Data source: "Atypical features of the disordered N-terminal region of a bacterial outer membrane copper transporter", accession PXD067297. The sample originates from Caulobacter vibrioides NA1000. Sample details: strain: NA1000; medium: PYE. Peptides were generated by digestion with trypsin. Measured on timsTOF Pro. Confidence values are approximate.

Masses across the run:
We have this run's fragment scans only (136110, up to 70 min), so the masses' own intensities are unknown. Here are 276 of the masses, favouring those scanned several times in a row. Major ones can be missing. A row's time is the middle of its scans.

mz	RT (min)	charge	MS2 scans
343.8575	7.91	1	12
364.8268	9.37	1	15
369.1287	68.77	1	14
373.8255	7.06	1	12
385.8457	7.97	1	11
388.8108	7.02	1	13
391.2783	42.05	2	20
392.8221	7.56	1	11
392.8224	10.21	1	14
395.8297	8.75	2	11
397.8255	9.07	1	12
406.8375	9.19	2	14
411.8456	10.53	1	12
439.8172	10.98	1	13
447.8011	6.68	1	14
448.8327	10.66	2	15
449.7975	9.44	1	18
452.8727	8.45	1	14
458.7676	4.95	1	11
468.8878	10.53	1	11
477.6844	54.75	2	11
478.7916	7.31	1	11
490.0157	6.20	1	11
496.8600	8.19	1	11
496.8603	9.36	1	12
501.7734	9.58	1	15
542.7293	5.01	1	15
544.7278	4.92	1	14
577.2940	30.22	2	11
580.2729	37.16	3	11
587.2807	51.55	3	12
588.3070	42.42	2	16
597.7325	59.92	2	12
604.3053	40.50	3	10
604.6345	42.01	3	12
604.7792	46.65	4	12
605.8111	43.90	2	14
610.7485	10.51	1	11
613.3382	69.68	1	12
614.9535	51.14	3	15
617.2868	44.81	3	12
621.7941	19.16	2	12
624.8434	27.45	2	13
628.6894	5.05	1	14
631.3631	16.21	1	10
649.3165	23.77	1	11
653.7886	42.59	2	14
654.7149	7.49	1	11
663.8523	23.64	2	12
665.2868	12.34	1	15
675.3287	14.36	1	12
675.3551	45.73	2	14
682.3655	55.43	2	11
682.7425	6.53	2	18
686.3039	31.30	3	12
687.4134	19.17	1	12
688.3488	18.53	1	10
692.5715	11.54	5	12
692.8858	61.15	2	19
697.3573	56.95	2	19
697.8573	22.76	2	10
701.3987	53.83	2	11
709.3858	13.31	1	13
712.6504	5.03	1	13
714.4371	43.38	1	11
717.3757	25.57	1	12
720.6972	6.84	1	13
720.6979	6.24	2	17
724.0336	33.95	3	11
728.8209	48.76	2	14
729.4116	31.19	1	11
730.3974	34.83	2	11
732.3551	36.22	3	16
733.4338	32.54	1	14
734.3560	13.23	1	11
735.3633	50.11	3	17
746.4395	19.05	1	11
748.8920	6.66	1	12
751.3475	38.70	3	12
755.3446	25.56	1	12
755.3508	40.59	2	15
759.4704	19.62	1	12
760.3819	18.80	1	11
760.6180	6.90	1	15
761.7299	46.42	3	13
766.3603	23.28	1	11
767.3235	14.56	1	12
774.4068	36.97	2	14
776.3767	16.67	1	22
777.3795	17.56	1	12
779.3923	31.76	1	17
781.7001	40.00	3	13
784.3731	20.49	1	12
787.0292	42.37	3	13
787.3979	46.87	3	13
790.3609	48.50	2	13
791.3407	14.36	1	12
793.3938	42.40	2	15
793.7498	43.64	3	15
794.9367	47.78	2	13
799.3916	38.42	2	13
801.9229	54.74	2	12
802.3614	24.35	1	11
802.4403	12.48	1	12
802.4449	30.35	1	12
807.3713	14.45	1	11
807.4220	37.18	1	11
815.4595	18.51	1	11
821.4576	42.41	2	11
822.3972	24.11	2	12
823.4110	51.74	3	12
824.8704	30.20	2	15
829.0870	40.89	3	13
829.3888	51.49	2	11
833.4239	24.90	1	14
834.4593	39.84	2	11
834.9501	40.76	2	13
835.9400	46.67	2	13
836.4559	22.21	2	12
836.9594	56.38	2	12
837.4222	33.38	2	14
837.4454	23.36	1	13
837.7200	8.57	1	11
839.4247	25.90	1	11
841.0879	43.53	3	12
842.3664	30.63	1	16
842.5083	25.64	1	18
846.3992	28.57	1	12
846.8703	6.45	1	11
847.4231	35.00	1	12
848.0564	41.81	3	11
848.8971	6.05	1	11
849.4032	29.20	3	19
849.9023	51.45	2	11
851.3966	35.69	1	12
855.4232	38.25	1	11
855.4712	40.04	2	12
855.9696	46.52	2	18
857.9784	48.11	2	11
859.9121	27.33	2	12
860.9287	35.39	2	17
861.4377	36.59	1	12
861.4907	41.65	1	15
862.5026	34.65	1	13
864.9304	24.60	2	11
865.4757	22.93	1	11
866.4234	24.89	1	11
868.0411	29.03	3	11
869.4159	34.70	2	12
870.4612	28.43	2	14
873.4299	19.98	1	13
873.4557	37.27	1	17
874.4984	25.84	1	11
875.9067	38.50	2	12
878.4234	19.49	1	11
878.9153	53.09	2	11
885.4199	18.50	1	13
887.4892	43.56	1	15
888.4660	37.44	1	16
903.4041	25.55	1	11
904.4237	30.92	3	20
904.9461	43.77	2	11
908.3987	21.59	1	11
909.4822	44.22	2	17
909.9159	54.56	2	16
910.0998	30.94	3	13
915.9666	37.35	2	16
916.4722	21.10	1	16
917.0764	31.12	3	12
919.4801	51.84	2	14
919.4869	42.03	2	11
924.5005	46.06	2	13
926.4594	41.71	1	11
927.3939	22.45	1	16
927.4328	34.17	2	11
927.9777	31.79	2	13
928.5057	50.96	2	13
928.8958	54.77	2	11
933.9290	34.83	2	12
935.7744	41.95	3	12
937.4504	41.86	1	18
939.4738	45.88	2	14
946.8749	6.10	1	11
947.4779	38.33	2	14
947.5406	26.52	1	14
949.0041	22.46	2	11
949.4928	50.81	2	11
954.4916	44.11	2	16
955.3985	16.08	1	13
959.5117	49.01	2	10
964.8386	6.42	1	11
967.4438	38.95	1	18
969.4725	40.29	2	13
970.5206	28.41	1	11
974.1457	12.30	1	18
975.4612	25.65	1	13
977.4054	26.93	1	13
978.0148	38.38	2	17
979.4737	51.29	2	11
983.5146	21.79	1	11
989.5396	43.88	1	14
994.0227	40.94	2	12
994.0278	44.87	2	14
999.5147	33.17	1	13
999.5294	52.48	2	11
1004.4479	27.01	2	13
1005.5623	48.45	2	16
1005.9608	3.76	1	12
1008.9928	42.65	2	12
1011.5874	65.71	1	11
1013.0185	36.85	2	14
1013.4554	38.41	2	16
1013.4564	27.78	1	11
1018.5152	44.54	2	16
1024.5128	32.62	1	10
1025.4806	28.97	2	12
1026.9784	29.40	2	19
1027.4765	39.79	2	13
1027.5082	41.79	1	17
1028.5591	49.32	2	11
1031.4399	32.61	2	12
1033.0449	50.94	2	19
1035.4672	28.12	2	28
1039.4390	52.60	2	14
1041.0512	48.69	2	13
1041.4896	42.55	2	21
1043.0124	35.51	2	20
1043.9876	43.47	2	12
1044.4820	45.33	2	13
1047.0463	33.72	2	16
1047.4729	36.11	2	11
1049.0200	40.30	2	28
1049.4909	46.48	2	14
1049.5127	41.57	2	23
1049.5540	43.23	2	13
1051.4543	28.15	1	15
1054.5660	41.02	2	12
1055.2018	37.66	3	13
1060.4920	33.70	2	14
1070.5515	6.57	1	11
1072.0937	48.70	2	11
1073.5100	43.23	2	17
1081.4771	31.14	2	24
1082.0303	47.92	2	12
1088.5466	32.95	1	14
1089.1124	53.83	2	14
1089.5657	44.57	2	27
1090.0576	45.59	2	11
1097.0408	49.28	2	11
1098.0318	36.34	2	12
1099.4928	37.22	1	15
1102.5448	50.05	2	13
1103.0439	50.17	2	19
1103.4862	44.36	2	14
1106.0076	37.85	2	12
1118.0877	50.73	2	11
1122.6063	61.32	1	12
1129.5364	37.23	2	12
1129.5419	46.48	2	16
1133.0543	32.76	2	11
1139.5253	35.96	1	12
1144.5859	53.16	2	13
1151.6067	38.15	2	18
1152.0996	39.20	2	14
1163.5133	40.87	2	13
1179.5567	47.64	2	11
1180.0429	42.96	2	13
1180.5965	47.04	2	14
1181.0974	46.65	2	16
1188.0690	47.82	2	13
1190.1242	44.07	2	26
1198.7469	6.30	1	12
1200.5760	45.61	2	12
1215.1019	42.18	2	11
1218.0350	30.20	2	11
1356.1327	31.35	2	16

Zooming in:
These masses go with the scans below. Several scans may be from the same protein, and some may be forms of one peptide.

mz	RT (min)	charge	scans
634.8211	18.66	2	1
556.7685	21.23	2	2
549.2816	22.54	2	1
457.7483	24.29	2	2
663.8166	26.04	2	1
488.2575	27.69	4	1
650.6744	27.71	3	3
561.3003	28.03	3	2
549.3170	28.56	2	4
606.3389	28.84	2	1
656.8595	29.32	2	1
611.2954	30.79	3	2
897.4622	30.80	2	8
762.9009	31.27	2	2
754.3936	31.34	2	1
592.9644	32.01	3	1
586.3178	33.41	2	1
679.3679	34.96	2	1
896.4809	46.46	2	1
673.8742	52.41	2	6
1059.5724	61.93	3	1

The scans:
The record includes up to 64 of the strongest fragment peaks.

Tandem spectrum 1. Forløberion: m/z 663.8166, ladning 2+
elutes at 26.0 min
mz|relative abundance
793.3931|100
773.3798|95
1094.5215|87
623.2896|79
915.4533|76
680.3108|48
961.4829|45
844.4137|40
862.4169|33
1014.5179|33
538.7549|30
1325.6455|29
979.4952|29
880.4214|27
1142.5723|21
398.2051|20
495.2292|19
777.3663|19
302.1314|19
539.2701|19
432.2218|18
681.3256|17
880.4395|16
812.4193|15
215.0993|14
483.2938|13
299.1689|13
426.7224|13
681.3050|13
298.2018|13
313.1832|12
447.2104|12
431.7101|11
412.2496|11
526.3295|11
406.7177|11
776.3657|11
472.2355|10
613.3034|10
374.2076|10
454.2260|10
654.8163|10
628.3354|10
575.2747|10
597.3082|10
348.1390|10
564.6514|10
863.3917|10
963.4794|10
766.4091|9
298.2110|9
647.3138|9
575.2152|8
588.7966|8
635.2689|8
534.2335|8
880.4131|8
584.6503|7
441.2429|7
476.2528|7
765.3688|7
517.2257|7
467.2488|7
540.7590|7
Matches:
* HVGSNGAGLSVDVD (secure, 99%)
Peak labels:
348.1390: y3
447.2104: y4
534.2335: y5
495.2292: b5
623.2896: b7
680.3108: b8
793.3931: b9
880.4214: b10
979.4952: b11
1094.5215: b12
215.0993: y2-H2O
776.3657: b9-NH3
862.4169: b10-H2O
863.3917: b10-NH3
431.7101: b10-H2O²⁺
961.4829: b11-H2O
538.7549: b12-H2O²⁺
654.8163: precursor-H2O²⁺
299.1689: int GAGL
302.1314: int SVD

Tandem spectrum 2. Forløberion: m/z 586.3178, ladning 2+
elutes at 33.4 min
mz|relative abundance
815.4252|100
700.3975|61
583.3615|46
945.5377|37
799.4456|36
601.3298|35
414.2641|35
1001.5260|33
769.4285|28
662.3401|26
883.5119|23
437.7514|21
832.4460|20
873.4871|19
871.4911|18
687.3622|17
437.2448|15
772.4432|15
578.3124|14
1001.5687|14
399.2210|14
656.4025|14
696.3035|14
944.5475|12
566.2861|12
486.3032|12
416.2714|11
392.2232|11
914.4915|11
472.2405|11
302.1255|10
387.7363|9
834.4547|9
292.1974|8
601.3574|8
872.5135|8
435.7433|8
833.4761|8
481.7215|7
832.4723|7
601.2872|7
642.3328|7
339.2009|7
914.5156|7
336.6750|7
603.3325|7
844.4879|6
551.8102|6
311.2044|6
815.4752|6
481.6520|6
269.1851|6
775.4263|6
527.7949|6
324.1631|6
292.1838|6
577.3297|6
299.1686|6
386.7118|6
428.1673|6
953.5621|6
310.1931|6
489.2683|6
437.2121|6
Matches:
* GLSVDVDTIPR (secure, 99%)
Peak labels:
486.3032: y4
601.3298: y5
700.3975: y6
815.4252: y7
914.4915: y8
1001.5260: y9
472.2405: b5
339.2009: b4-H2O

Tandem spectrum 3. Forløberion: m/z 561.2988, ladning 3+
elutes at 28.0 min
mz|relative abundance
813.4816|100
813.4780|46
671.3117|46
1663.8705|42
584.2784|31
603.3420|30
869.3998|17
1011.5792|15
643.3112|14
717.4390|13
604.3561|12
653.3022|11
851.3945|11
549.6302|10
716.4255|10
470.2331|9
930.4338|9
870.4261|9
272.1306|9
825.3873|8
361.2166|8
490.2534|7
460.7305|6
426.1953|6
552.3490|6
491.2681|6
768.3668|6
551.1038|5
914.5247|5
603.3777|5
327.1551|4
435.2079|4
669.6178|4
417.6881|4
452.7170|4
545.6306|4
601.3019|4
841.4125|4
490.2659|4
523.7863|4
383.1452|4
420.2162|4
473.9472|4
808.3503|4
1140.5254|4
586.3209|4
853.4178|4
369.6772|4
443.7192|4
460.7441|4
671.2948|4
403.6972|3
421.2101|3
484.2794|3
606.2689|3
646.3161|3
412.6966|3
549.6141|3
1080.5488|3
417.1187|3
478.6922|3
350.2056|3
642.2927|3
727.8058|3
Matches:
* RDPTNSPTPLIQ(+0.98)VSR (secure, 99%)
Peak labels:
361.2166: y3
490.2659: y4
603.3420: y5
716.4255: y6
813.4816: y7
914.5247: y8
1011.5792: y9
272.1306: b2
470.2331: b4
584.2784: b5
671.3117: b6
768.3668: b7
869.3998: b8
435.2079: b8²⁺
586.3209: y5-NH3
350.2056: y6-NH3²⁺
653.3022: b6-H2O
327.1551: b6-H2O²⁺
851.3945: b8-H2O
643.3112: a6
841.4125: a8

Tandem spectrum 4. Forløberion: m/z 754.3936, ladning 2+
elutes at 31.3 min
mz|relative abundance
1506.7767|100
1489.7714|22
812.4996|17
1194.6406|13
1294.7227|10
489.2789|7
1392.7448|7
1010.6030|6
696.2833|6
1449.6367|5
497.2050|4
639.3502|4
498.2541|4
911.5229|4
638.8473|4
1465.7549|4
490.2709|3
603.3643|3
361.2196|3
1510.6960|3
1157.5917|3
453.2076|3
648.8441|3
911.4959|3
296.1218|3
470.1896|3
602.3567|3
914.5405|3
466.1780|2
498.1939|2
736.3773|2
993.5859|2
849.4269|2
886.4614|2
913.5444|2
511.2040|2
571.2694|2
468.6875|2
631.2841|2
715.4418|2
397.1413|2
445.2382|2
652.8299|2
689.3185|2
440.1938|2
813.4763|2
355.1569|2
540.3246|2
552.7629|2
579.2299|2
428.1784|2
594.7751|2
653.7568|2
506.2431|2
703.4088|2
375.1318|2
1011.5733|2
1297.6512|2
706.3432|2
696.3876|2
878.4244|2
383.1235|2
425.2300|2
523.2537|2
Matches:
* DPTN(-17.03)SPTPLIQVSR (uncertain, 55%)
Peak labels:
361.2196: y3
489.2789: y4
602.3567: y5
715.4418: y6
812.4996: y7
913.5444: y8
1010.6030: y9
1194.6406: y11
1392.7448: y13
696.2833: b7
993.5859: y9-NH3
639.3502: y12-H2O²⁺
296.1218: b3-H2O

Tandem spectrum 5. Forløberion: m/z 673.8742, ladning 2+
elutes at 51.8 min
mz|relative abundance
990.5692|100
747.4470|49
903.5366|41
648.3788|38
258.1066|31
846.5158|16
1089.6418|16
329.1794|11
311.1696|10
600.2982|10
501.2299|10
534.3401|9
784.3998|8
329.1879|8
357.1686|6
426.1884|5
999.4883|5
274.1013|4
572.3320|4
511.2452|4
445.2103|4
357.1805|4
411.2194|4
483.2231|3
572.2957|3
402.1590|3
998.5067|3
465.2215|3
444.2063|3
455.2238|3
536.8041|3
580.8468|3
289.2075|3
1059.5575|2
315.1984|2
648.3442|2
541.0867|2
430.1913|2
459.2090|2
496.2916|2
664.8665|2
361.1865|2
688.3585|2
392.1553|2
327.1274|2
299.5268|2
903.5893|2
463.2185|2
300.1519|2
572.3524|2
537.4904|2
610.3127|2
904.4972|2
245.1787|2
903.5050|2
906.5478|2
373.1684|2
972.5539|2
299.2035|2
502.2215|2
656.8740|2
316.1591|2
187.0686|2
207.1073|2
Matches:
* ADAVSGVVNFVLR (secure, 99%)
Peak labels:
534.3401: y4
648.3788: y5
747.4470: y6
846.5158: y7
903.5366: y8
990.5692: y9
1089.6418: y10
580.8468: y11²⁺
187.0686: b2
258.1066: b3
357.1805: b4
444.2063: b5
501.2299: b6
600.2982: b7
1059.5575: b11
972.5539: y9-H2O
536.8041: y10-NH3²⁺
572.3320: y11-NH3²⁺
483.2231: b6-H2O
329.1794: a4
664.8665: precursor-H2O²⁺
361.1865: int VNF
373.1684: int DAVS

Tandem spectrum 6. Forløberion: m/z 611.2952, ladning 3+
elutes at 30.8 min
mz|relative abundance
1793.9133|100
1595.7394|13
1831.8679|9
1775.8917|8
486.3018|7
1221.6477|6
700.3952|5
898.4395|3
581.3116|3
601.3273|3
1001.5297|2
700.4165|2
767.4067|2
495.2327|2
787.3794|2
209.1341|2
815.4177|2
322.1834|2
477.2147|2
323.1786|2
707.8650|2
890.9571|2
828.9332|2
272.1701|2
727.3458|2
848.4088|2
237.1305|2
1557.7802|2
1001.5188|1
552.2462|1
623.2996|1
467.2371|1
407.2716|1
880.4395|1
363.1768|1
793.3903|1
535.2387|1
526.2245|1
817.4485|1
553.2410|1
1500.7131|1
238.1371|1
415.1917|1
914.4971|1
Matches: unknown

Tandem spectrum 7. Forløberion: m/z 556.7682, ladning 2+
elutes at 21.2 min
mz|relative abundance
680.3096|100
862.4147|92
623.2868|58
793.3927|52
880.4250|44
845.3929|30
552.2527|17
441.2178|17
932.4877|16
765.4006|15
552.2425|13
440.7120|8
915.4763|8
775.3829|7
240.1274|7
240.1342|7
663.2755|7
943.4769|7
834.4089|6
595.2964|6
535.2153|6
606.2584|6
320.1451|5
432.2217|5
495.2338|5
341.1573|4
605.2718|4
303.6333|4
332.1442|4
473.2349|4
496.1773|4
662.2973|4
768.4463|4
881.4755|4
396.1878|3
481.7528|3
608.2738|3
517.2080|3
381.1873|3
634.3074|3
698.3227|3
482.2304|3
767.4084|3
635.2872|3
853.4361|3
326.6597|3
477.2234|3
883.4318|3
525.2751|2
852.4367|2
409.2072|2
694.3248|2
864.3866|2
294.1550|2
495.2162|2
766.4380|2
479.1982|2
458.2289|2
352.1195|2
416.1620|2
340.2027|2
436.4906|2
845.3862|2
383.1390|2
Compared with scan 1, this peptide measures about 214.10 Da lighter. The peaks in common include that scan's b5, b7, b8, b9 and b10. Shifted by that mass: scan 1's y5 to 320.1451 (y3 here).
Matches:
* HVGSNGAGLSVD (secure, 99%)
Peak labels:
320.1451: y3
294.1550: b3
381.1873: b4
495.2338: b5
552.2527: b6
623.2868: b7
680.3096: b8
793.3927: b9
880.4250: b10
440.7120: b10²⁺
477.2234: b5-H2O
605.2718: b7-H2O
606.2584: b7-NH3
303.6333: b7-NH3²⁺
662.2973: b8-H2O
663.2755: b8-NH3
332.1442: b8-NH3²⁺
775.3829: b9-H2O
862.4147: b10-H2O
595.2964: a7
765.4006: a9

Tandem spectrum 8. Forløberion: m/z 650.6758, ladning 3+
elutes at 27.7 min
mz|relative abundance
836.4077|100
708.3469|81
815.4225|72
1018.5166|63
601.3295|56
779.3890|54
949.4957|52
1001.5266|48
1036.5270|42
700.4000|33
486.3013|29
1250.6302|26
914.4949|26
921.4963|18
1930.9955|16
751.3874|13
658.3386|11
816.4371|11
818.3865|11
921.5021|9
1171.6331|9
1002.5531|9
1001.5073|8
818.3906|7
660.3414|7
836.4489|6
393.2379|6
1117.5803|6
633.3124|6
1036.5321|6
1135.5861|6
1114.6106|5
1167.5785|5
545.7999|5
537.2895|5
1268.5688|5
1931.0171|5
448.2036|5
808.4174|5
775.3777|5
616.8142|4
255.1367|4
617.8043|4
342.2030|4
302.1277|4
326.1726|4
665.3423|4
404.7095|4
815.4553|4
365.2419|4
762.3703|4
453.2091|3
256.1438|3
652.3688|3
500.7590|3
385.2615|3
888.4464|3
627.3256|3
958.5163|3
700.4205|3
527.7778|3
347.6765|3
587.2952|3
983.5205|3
Against scan 2, this peptide measures about 778.38 Da heavier. The peaks in common include that scan's y4, y5, y6, y7, y8 and y9. Moved by the same mass: that scan's b5 to 1250.6302 (b13 here).
Matches:
* RHVGSNGAGLSVDVDTIPR (secure, 99%)
Peak labels:
385.2615: y3
486.3013: y4
601.3295: y5
700.4000: y6
815.4225: y7
914.4949: y8
1001.5266: y9
1114.6106: y10
1171.6331: y11
393.2379: b3
537.2895: b5
326.1726: b6²⁺
708.3469: b7
779.3890: b8
836.4077: b9
949.4957: b10
1036.5270: b11
1135.5861: b12
1250.6302: b13
888.4464: b18²⁺
983.5205: y9-H2O
633.3124: b6-H2O
762.3703: b8-NH3
818.3906: b9-H2O
1018.5166: b11-H2O
1117.5803: b12-H2O
616.8142: b13-H2O²⁺
365.2419: a3
808.4174: a9
921.5021: a10

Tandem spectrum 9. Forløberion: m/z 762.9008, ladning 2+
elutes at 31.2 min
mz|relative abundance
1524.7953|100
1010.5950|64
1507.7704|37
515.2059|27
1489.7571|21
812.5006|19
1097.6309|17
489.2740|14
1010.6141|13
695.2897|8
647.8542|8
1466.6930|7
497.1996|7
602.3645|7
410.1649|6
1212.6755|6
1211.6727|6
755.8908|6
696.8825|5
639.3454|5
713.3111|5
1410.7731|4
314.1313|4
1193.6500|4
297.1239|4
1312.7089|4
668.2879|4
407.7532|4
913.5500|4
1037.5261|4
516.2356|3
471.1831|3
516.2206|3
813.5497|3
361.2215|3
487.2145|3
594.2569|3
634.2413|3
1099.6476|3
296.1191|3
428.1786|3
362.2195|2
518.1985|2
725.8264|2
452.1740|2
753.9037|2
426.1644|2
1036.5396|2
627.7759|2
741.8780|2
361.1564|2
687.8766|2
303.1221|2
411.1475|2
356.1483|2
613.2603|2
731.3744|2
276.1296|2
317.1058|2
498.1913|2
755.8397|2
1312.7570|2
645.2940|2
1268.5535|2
Matches:
* DPTNSPTPLIQVSR (secure, 99%)
Peak labels:
361.2215: y3
489.2740: y4
602.3645: y5
812.5006: y7
913.5500: y8
1010.5950: y9
1097.6309: y10
1211.6727: y11
1312.7089: y12
314.1313: b3
428.1786: b4
515.2059: b5
713.3111: b7
1036.5396: b10
1193.6500: y11-H2O
647.8542: y12-H2O²⁺
696.8825: y13-NH3²⁺
296.1191: b3-H2O
410.1649: b4-H2O
411.1475: b4-NH3
497.1996: b5-H2O
498.1913: b5-NH3
594.2569: b6-H2O
695.2897: b7-H2O
487.2145: a5
753.9037: precursor-H2O²⁺
1524.7953: precursor
1212.6755: y11 M+1

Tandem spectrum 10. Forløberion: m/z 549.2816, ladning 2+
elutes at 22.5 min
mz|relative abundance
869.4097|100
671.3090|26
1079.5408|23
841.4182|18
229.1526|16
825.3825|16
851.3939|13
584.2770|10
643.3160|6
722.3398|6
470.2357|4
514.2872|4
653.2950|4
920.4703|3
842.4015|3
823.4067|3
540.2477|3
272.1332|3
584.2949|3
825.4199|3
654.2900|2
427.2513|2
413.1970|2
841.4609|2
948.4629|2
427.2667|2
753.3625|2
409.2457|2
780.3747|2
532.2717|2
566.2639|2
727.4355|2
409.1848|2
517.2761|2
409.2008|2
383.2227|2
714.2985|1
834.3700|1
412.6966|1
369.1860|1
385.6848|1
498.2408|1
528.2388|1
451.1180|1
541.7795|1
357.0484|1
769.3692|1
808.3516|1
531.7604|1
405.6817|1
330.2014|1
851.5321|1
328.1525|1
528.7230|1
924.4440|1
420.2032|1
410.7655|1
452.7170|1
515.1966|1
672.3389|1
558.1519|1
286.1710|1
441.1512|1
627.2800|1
Relative to scan 3, the neutral mass is about 584.33 Da lighter. The peaks in common include scan 3's b2, b4, b5, b6 and b8. Moved by the same mass: that scan's y7 to 229.1526 (y2 here), y8 to 330.2014 (y3 here), y9 to 427.2513 (y4 here).
Matches:
* RDPTNSPTPL (secure, 99%)
Peak labels:
229.1526: y2
330.2014: y3
427.2513: y4
514.2872: y5
272.1332: b2
369.1860: b3
470.2357: b4
584.2770: b5
671.3090: b6
869.4097: b8
409.2457: y4-H2O
924.4440: y9-NH3
566.2639: b5-H2O
653.2950: b6-H2O
654.2900: b6-NH3
851.3939: b8-H2O
948.4629: b9-H2O
643.3160: a6
841.4182: a8

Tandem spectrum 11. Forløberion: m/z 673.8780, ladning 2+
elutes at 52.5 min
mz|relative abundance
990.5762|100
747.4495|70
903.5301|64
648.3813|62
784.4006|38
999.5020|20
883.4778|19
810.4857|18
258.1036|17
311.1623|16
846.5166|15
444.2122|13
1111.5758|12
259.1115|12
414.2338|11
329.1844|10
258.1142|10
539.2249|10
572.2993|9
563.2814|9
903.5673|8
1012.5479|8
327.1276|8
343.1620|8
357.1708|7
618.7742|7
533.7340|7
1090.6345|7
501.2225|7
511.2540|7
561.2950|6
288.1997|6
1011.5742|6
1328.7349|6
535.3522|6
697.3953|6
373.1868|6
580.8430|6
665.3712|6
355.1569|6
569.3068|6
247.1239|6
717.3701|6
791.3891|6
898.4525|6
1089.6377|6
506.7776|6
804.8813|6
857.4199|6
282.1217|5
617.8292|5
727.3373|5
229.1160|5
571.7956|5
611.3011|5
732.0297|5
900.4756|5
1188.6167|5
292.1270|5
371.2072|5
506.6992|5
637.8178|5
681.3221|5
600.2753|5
The same precursor as scan 5. Shared peaks include scan 5's b6, y5, y6, y7, y8, y9, y10 and y11²⁺.
Matches:
* ADAVSGVVNFVLR (secure, 99%)
Peak labels:
288.1997: y2
648.3813: y5
747.4495: y6
846.5166: y7
903.5301: y8
990.5762: y9
1089.6377: y10
580.8430: y11²⁺
258.1036: b3
357.1708: b4
444.2122: b5
501.2225: b6
665.3712: precursor-NH3²⁺
1090.6345: y10 M+1

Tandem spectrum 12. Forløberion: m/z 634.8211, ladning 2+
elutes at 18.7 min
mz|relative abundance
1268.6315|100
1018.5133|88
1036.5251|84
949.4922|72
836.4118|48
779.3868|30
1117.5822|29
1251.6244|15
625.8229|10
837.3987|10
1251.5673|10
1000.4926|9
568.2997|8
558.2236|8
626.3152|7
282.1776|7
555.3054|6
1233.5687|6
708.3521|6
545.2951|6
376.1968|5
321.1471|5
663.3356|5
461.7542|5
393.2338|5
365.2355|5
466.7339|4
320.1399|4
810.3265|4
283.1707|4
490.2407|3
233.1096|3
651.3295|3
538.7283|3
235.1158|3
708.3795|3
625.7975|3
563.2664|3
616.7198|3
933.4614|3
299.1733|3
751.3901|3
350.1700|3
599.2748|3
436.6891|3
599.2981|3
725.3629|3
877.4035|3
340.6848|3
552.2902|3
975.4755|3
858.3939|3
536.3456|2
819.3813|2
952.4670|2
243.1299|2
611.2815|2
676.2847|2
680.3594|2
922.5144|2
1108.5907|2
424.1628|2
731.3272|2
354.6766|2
Against scan 7, this peptide measures about 156.11 Da heavier. The peaks in common include scan 7's y3. Shifted by that mass: scan 7's b5 to 651.3295 (b6 here), b6 to 708.3521 (b7 here), b7 to 779.3868 (b8 here), b8 to 836.4118 (b9 here), b9 to 949.4922 (b10 here).
Matches:
* RHVGSNGAGLSVD (secure, 99%)
Peak labels:
233.1096: y2
320.1399: y3
819.3813: y9
975.4755: y11
393.2338: b3
651.3295: b6
708.3521: b7
354.6766: b7²⁺
779.3868: b8
836.4118: b9
949.4922: b10
1036.5251: b11
568.2997: b12²⁺
858.3939: y10-H2O
466.7339: b10-NH3²⁺
1018.5133: b11-H2O
1117.5822: b12-H2O
365.2355: a3
680.3594: a7
751.3901: a8
1268.6315: precursor

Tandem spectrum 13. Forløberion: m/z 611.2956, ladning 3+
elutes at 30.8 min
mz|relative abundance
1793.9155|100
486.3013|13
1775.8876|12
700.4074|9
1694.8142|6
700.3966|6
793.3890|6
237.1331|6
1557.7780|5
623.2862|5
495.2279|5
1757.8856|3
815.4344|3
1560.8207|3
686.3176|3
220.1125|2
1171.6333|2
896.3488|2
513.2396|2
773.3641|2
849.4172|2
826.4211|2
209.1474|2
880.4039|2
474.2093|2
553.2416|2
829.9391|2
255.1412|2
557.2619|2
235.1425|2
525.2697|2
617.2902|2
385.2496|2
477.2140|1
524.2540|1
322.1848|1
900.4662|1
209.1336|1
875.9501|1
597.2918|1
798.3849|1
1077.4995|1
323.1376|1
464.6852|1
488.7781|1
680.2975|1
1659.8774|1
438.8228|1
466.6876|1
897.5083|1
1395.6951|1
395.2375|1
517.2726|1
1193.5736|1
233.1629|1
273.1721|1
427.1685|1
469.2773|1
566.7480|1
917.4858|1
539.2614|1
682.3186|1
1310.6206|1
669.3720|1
Relative to scan 1, the neutral mass is about 505.25 Da heavier. Recurring here: scan 1's b5, b7, b8 and b9.
Matches:
* HVGSNGAGLSVDVDTIPR, carrying a potassium ion in place of a proton (+37.956 Da) at an undetermined site (probable, 90%)
Peak labels:
385.2496: y3
486.3013: y4
798.3849: y16²⁺
1694.8142: y17
237.1331: b2
495.2279: b5
623.2862: b7
680.2975: b8
793.3890: b9
1193.5736: b13
597.2918: b13²⁺
255.1412: y2-NH3
469.2773: y4-NH3
235.1425: y4-NH3²⁺
477.2140: b5-H2O
1077.4995: b12-NH3
539.2614: b12-NH3²⁺

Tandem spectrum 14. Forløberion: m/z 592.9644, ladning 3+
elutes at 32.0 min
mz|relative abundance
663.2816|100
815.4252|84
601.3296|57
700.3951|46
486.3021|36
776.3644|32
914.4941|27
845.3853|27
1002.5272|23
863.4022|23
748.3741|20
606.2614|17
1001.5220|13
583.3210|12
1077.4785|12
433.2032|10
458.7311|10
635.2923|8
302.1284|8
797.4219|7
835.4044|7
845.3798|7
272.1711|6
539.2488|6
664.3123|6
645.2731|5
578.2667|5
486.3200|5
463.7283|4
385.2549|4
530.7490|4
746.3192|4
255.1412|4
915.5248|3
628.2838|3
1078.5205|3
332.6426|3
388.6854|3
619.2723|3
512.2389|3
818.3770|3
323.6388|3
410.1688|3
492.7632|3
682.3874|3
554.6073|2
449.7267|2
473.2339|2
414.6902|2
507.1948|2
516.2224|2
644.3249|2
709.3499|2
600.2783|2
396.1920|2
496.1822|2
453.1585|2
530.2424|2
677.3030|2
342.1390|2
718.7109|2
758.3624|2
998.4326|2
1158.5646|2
Against scan 8, the neutral mass is about 173.13 Da lighter. Shared peaks include scan 8's y3, y4, y5, y6, y7, y8 and y9. Shifted by that mass: that scan's b8 to 606.2614 (b7 here), b9 to 663.2816 (b8 here), b10 to 776.3644 (b9 here), b11 to 863.4022 (b10 here), b13 to 1077.4785 (b12 here).
Matches:
* HVGSN(-17.03)GAGLSVDVDTIPR (favoured, 65%)
Peak labels:
272.1711: y2
385.2549: y3
486.3021: y4
601.3296: y5
700.3951: y6
815.4252: y7
914.4941: y8
1001.5220: y9
606.2614: b7
663.2816: b8
776.3644: b9
388.6854: b9²⁺
863.4022: b10
1077.4785: b12
539.2488: b12²⁺
255.1412: y2-NH3
583.3210: y5-H2O
682.3874: y6-H2O
797.4219: y7-H2O
645.2731: b8-H2O
758.3624: b9-H2O
845.3853: b10-H2O
530.2424: b12-H2O²⁺
1158.5646: b13-H2O
578.2667: a7
635.2923: a8
748.3741: a9
835.4044: a10

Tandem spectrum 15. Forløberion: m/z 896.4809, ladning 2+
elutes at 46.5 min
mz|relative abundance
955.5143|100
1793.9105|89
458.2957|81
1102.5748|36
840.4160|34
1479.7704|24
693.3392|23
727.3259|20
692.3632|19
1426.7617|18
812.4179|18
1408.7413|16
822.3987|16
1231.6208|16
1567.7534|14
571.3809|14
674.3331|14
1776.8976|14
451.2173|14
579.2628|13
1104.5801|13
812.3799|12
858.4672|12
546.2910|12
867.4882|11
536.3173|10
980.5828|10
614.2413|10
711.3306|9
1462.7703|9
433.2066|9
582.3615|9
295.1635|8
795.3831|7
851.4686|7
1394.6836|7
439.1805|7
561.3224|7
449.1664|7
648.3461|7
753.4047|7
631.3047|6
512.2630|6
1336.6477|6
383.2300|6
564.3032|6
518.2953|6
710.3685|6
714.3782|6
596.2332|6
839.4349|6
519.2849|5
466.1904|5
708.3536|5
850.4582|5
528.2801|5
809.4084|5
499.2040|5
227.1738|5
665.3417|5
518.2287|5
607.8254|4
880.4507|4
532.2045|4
Matches:
* LLIQNGEVITGSNSALY (probable, 90%)
Peak labels:
295.1635: y2
711.3306: y7
812.3799: y8
227.1738: b2
582.3615: b5
867.4882: b8
980.5828: b9
1426.7617: b14
850.4582: b8-NH3
1408.7413: b14-H2O
1479.7704: b15-H2O

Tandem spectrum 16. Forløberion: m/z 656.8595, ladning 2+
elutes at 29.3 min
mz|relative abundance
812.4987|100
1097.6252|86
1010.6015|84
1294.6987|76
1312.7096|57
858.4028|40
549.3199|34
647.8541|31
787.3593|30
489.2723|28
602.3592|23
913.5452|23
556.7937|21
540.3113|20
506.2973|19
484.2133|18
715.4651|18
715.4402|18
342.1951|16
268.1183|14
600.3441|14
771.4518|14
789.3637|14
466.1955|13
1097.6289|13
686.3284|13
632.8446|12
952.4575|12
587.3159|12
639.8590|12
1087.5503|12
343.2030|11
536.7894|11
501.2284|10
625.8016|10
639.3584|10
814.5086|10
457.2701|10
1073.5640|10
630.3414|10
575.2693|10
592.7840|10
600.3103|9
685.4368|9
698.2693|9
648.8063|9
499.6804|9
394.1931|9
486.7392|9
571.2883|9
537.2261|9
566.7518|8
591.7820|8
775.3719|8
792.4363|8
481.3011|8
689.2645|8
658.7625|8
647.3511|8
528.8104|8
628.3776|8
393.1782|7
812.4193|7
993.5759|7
Compared with scan 9, this peptide measures about 212.08 Da lighter. Shared peaks include scan 9's y4, y5, y7, y8, y9 and y10. Shifted by that mass: scan 9's b7 to 501.2284 (b5 here).
Matches:
* TNSPTPLIQVSR (secure, 99%)
Peak labels:
489.2723: y4
602.3592: y5
715.4402: y6
812.4987: y7
913.5452: y8
457.2701: y8²⁺
1010.6015: y9
1097.6289: y10
549.3199: y10²⁺
501.2284: b5
343.2030: y3-H2O
993.5759: y9-NH3
540.3113: y10-H2O²⁺
484.2133: b5-NH3
647.8541: precursor-H2O²⁺
1312.7096: precursor

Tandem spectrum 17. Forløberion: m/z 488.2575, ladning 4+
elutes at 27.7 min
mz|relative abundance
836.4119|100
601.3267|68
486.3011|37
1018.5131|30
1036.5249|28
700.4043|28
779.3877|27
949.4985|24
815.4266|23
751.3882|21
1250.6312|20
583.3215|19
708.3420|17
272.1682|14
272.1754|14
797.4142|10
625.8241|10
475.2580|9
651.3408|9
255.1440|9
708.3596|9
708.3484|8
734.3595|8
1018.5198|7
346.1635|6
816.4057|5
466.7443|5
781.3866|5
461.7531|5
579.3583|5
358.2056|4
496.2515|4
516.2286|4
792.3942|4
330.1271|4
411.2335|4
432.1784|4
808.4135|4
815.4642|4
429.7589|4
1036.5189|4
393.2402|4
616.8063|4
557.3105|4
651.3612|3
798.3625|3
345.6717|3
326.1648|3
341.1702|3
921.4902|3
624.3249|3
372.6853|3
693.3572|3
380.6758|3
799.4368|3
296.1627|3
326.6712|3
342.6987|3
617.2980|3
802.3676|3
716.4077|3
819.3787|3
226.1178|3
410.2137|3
Same neutral mass as scan 8, in a different charge state and at about the same time. Recurring here: scan 8's b9, b10, b11, b13, y4, y5, y6 and y7.
Matches:
* RHVGSNGAGLSVDVDTIPR (secure, 99%)
Peak labels:
272.1682: y2
486.3011: y4
601.3267: y5
700.4043: y6
815.4266: y7
393.2402: b3
651.3408: b6
326.1648: b6²⁺
708.3484: b7
779.3877: b8
836.4119: b9
949.4985: b10
475.2580: b10²⁺
1036.5249: b11
1250.6312: b13
625.8241: b13²⁺
255.1440: y2-NH3
583.3215: y5-H2O
797.4142: y7-H2O
345.6717: b7-H2O²⁺
346.1635: b7-NH3²⁺
819.3787: b9-NH3
466.7443: b10-NH3²⁺
1018.5198: b11-H2O
616.8063: b13-H2O²⁺
617.2980: b13-NH3²⁺
808.4135: a9
330.1271: int DVD

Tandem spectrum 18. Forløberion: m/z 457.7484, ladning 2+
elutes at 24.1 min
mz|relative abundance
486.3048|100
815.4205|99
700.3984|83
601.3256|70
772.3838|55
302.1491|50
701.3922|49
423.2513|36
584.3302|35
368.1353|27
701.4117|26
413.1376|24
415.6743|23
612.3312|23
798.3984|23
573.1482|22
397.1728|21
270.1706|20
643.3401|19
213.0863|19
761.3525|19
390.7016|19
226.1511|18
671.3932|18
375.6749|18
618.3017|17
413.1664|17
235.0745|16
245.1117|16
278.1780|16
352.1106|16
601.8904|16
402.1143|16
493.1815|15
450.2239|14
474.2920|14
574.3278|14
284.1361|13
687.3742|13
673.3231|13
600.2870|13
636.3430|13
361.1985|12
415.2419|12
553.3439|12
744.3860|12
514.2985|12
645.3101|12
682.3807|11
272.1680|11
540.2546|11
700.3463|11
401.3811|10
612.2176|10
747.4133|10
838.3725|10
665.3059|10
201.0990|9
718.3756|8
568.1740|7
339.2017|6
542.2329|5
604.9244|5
Compared with scan 2, this peptide measures about 257.14 Da lighter. Shared peaks include that scan's y4, y5, y6 and y7.
Matches:
* VDVDTIPR (secure, 99%)
Peak labels:
272.1680: y2
486.3048: y4
601.3256: y5
700.3984: y6
815.4205: y7
643.3401: b6
682.3807: y6-H2O
798.3984: y7-NH3

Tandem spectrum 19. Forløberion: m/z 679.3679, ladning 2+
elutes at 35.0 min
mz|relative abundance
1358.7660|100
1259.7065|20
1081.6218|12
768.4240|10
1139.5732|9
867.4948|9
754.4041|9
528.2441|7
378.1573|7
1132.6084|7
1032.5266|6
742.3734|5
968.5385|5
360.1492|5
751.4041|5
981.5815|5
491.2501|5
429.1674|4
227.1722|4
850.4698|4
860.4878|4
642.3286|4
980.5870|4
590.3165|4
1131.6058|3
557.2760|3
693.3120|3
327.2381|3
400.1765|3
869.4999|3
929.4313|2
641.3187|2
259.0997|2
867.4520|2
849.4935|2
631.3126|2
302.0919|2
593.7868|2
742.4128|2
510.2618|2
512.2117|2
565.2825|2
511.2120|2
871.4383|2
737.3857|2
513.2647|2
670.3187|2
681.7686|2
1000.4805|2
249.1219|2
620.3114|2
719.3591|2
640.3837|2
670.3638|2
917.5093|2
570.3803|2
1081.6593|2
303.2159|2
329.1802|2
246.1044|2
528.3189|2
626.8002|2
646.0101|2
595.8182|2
Against scan 15, this peptide measures about 434.23 Da lighter. Shared peaks include scan 15's b2, b8 and b9. Moved by the same mass: scan 15's y8 to 378.1573 (y4 here).
Matches:
* LLIQNGEVITGSN (secure, 99%)
Peak labels:
378.1573: y4
491.2501: y5
590.3165: y6
719.3591: y7
227.1722: b2
768.4240: b7
867.4948: b8
980.5870: b9
1081.6218: b10
259.0997: y3-H2O
360.1492: y4-H2O
1000.4805: y10-H2O
751.4041: b7-NH3
849.4935: b8-H2O
850.4698: b8-NH3
670.3638: precursor-H2O²⁺

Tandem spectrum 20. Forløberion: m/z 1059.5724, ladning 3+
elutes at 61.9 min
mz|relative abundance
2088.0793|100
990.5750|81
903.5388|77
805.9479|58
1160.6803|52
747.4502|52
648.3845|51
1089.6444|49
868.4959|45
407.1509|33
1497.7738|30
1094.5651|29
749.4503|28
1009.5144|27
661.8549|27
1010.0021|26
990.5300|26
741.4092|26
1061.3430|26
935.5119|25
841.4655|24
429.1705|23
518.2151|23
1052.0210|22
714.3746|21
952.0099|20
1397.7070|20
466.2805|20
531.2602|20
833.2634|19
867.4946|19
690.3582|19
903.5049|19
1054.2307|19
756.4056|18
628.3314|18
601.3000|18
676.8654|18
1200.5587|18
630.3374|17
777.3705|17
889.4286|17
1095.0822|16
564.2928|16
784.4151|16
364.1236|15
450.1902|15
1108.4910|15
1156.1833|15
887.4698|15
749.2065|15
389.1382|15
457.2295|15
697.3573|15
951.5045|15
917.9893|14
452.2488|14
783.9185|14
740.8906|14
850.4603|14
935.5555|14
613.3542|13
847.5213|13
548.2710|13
Compared with scan 11, the neutral mass is about 1829.95 Da heavier. Shared peaks include scan 11's y5, y6, y8, y9 and y10. Moved by the same mass: scan 11's b3 to 2088.0793 (b21 here).
Matches:
* LLIQNGEVITGSNSALYGADAVSGVVNFVLR (probable, 90%)
Peak labels:
648.3845: y5
747.4502: y6
903.5388: y8
990.5750: y9
1089.6444: y10
1160.6803: y11
783.9185: y15²⁺
867.4946: b8
2088.0793: b21
850.4603: b8-NH3
429.1705: int QNGE
784.4151: y15²⁺ M+1

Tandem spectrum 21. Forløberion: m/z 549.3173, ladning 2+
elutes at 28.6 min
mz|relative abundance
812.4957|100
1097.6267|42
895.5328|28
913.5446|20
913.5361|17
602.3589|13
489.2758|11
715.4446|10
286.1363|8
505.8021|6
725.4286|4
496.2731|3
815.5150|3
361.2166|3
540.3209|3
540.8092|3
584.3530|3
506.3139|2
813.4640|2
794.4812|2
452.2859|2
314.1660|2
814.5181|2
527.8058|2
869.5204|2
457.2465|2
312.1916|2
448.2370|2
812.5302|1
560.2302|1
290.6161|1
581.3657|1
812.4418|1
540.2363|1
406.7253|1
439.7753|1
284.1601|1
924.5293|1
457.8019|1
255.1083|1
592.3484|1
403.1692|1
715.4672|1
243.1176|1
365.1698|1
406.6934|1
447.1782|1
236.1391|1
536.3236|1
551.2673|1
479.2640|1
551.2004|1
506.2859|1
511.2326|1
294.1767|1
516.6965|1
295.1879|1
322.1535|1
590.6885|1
Relative to scan 16, this peptide measures about 215.08 Da lighter. Shared peaks include that scan's y4, y5, y6, y7 and y8. Moved by the same mass: scan 16's b5 to 286.1363 (b3 here).
Matches:
* SPTPLIQVSR (secure, 99%)
Peak labels:
361.2166: y3
489.2758: y4
602.3589: y5
715.4446: y6
812.4957: y7
913.5446: y8
505.8021: y9²⁺
286.1363: b3
496.2731: b5
584.3530: y5-H2O
794.4812: y7-H2O
895.5328: y8-H2O
540.8092: precursor-NH3²⁺
1097.6267: precursor
312.1916: int TPL
452.2859: int PLIQ

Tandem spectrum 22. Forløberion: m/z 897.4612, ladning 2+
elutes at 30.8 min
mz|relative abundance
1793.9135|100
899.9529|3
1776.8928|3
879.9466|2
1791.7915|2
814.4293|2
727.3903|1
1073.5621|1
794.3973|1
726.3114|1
Matches:
* HVGSNGAGLSVDVDTIPR (uncertain, 60%)
Peak labels:
1793.9135: precursor

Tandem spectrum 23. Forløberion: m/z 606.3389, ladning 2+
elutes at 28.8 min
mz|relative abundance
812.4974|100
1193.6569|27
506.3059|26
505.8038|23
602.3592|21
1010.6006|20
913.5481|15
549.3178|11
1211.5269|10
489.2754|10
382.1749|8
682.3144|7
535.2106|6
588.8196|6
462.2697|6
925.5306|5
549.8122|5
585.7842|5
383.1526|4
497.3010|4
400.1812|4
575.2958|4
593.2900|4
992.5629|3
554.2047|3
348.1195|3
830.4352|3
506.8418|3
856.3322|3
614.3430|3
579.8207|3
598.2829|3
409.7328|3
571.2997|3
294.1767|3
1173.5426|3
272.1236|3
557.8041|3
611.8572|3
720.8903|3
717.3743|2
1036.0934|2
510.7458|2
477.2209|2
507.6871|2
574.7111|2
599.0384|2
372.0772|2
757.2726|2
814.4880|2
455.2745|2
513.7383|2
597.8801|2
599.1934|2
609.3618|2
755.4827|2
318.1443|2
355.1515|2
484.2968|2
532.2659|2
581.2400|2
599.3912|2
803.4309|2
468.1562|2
Compared with scan 16, the neutral mass is about 101.04 Da lighter. Recurring here: that scan's y4, y5, y7, y8, y9 and y10²⁺. Shifted by that mass: that scan's b5 to 400.1812 (b4 here).
Matches:
* NSPTPLIQVSR (secure, 99%)
Peak labels:
489.2754: y4
602.3592: y5
812.4974: y7
913.5481: y8
1010.6006: y9
505.8038: y9²⁺
549.3178: y10²⁺
400.1812: b4
382.1749: b4-H2O
383.1526: b4-NH3
593.2900: b6-NH3
506.3059: y9²⁺ M+1

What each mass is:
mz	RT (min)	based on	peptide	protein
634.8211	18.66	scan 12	RHVGSNGAGLSVD	chvT
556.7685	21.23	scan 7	HVGSNGAGLSVD	chvT
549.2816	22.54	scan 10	RDPTNSPTPL	chvT
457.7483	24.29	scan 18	VDVDTIPR	chvT
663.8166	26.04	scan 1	HVGSNGAGLSVDVD	chvT
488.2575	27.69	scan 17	RHVGSNGAGLSVDVDTIPR	chvT
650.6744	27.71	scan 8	RHVGSNGAGLSVDVDTIPR	chvT
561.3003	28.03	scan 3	RDPTNSPTPLIQ(+0.98)VSR	chvT
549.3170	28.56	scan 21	SPTPLIQVSR	chvT
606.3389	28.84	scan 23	NSPTPLIQVSR	chvT
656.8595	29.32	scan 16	TNSPTPLIQVSR	chvT
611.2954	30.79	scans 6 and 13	HVGSNGAGLSVDVDTIPR, carrying a potassium ion in place of a proton (+37.956 Da) at an undetermined site	chvT
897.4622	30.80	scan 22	HVGSNGAGLSVDVDTIPR (uncertain)	chvT, if the peptide is right
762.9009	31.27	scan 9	DPTNSPTPLIQVSR	chvT
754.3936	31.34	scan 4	DPTN(-17.03)SPTPLIQVSR (uncertain)	chvT, if the peptide is right
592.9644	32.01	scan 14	HVGSN(-17.03)GAGLSVDVDTIPR (uncertain)	chvT, if the peptide is right
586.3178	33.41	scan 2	GLSVDVDTIPR	chvT
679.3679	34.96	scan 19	LLIQNGEVITGSN	chvT
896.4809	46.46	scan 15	LLIQNGEVITGSNSALY	chvT
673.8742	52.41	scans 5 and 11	ADAVSGVVNFVLR	chvT
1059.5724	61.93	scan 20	LLIQNGEVITGSNSALYGADAVSGVVNFVLR	chvT

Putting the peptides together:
- Scans 1, 2, 3, 5, 7, 8, 9, 10, 11, 12, 13, 15, 16, 17, 18, 19, 20, 21 and 23: 17 peptides of TonB-dependent outer membrane receptor ChvT (chvT, A0A0H3CCA6). These scans cover residues 53-67 and 128-177 of its 1093 residues. Scans 4, 14 and 22 may belong here too.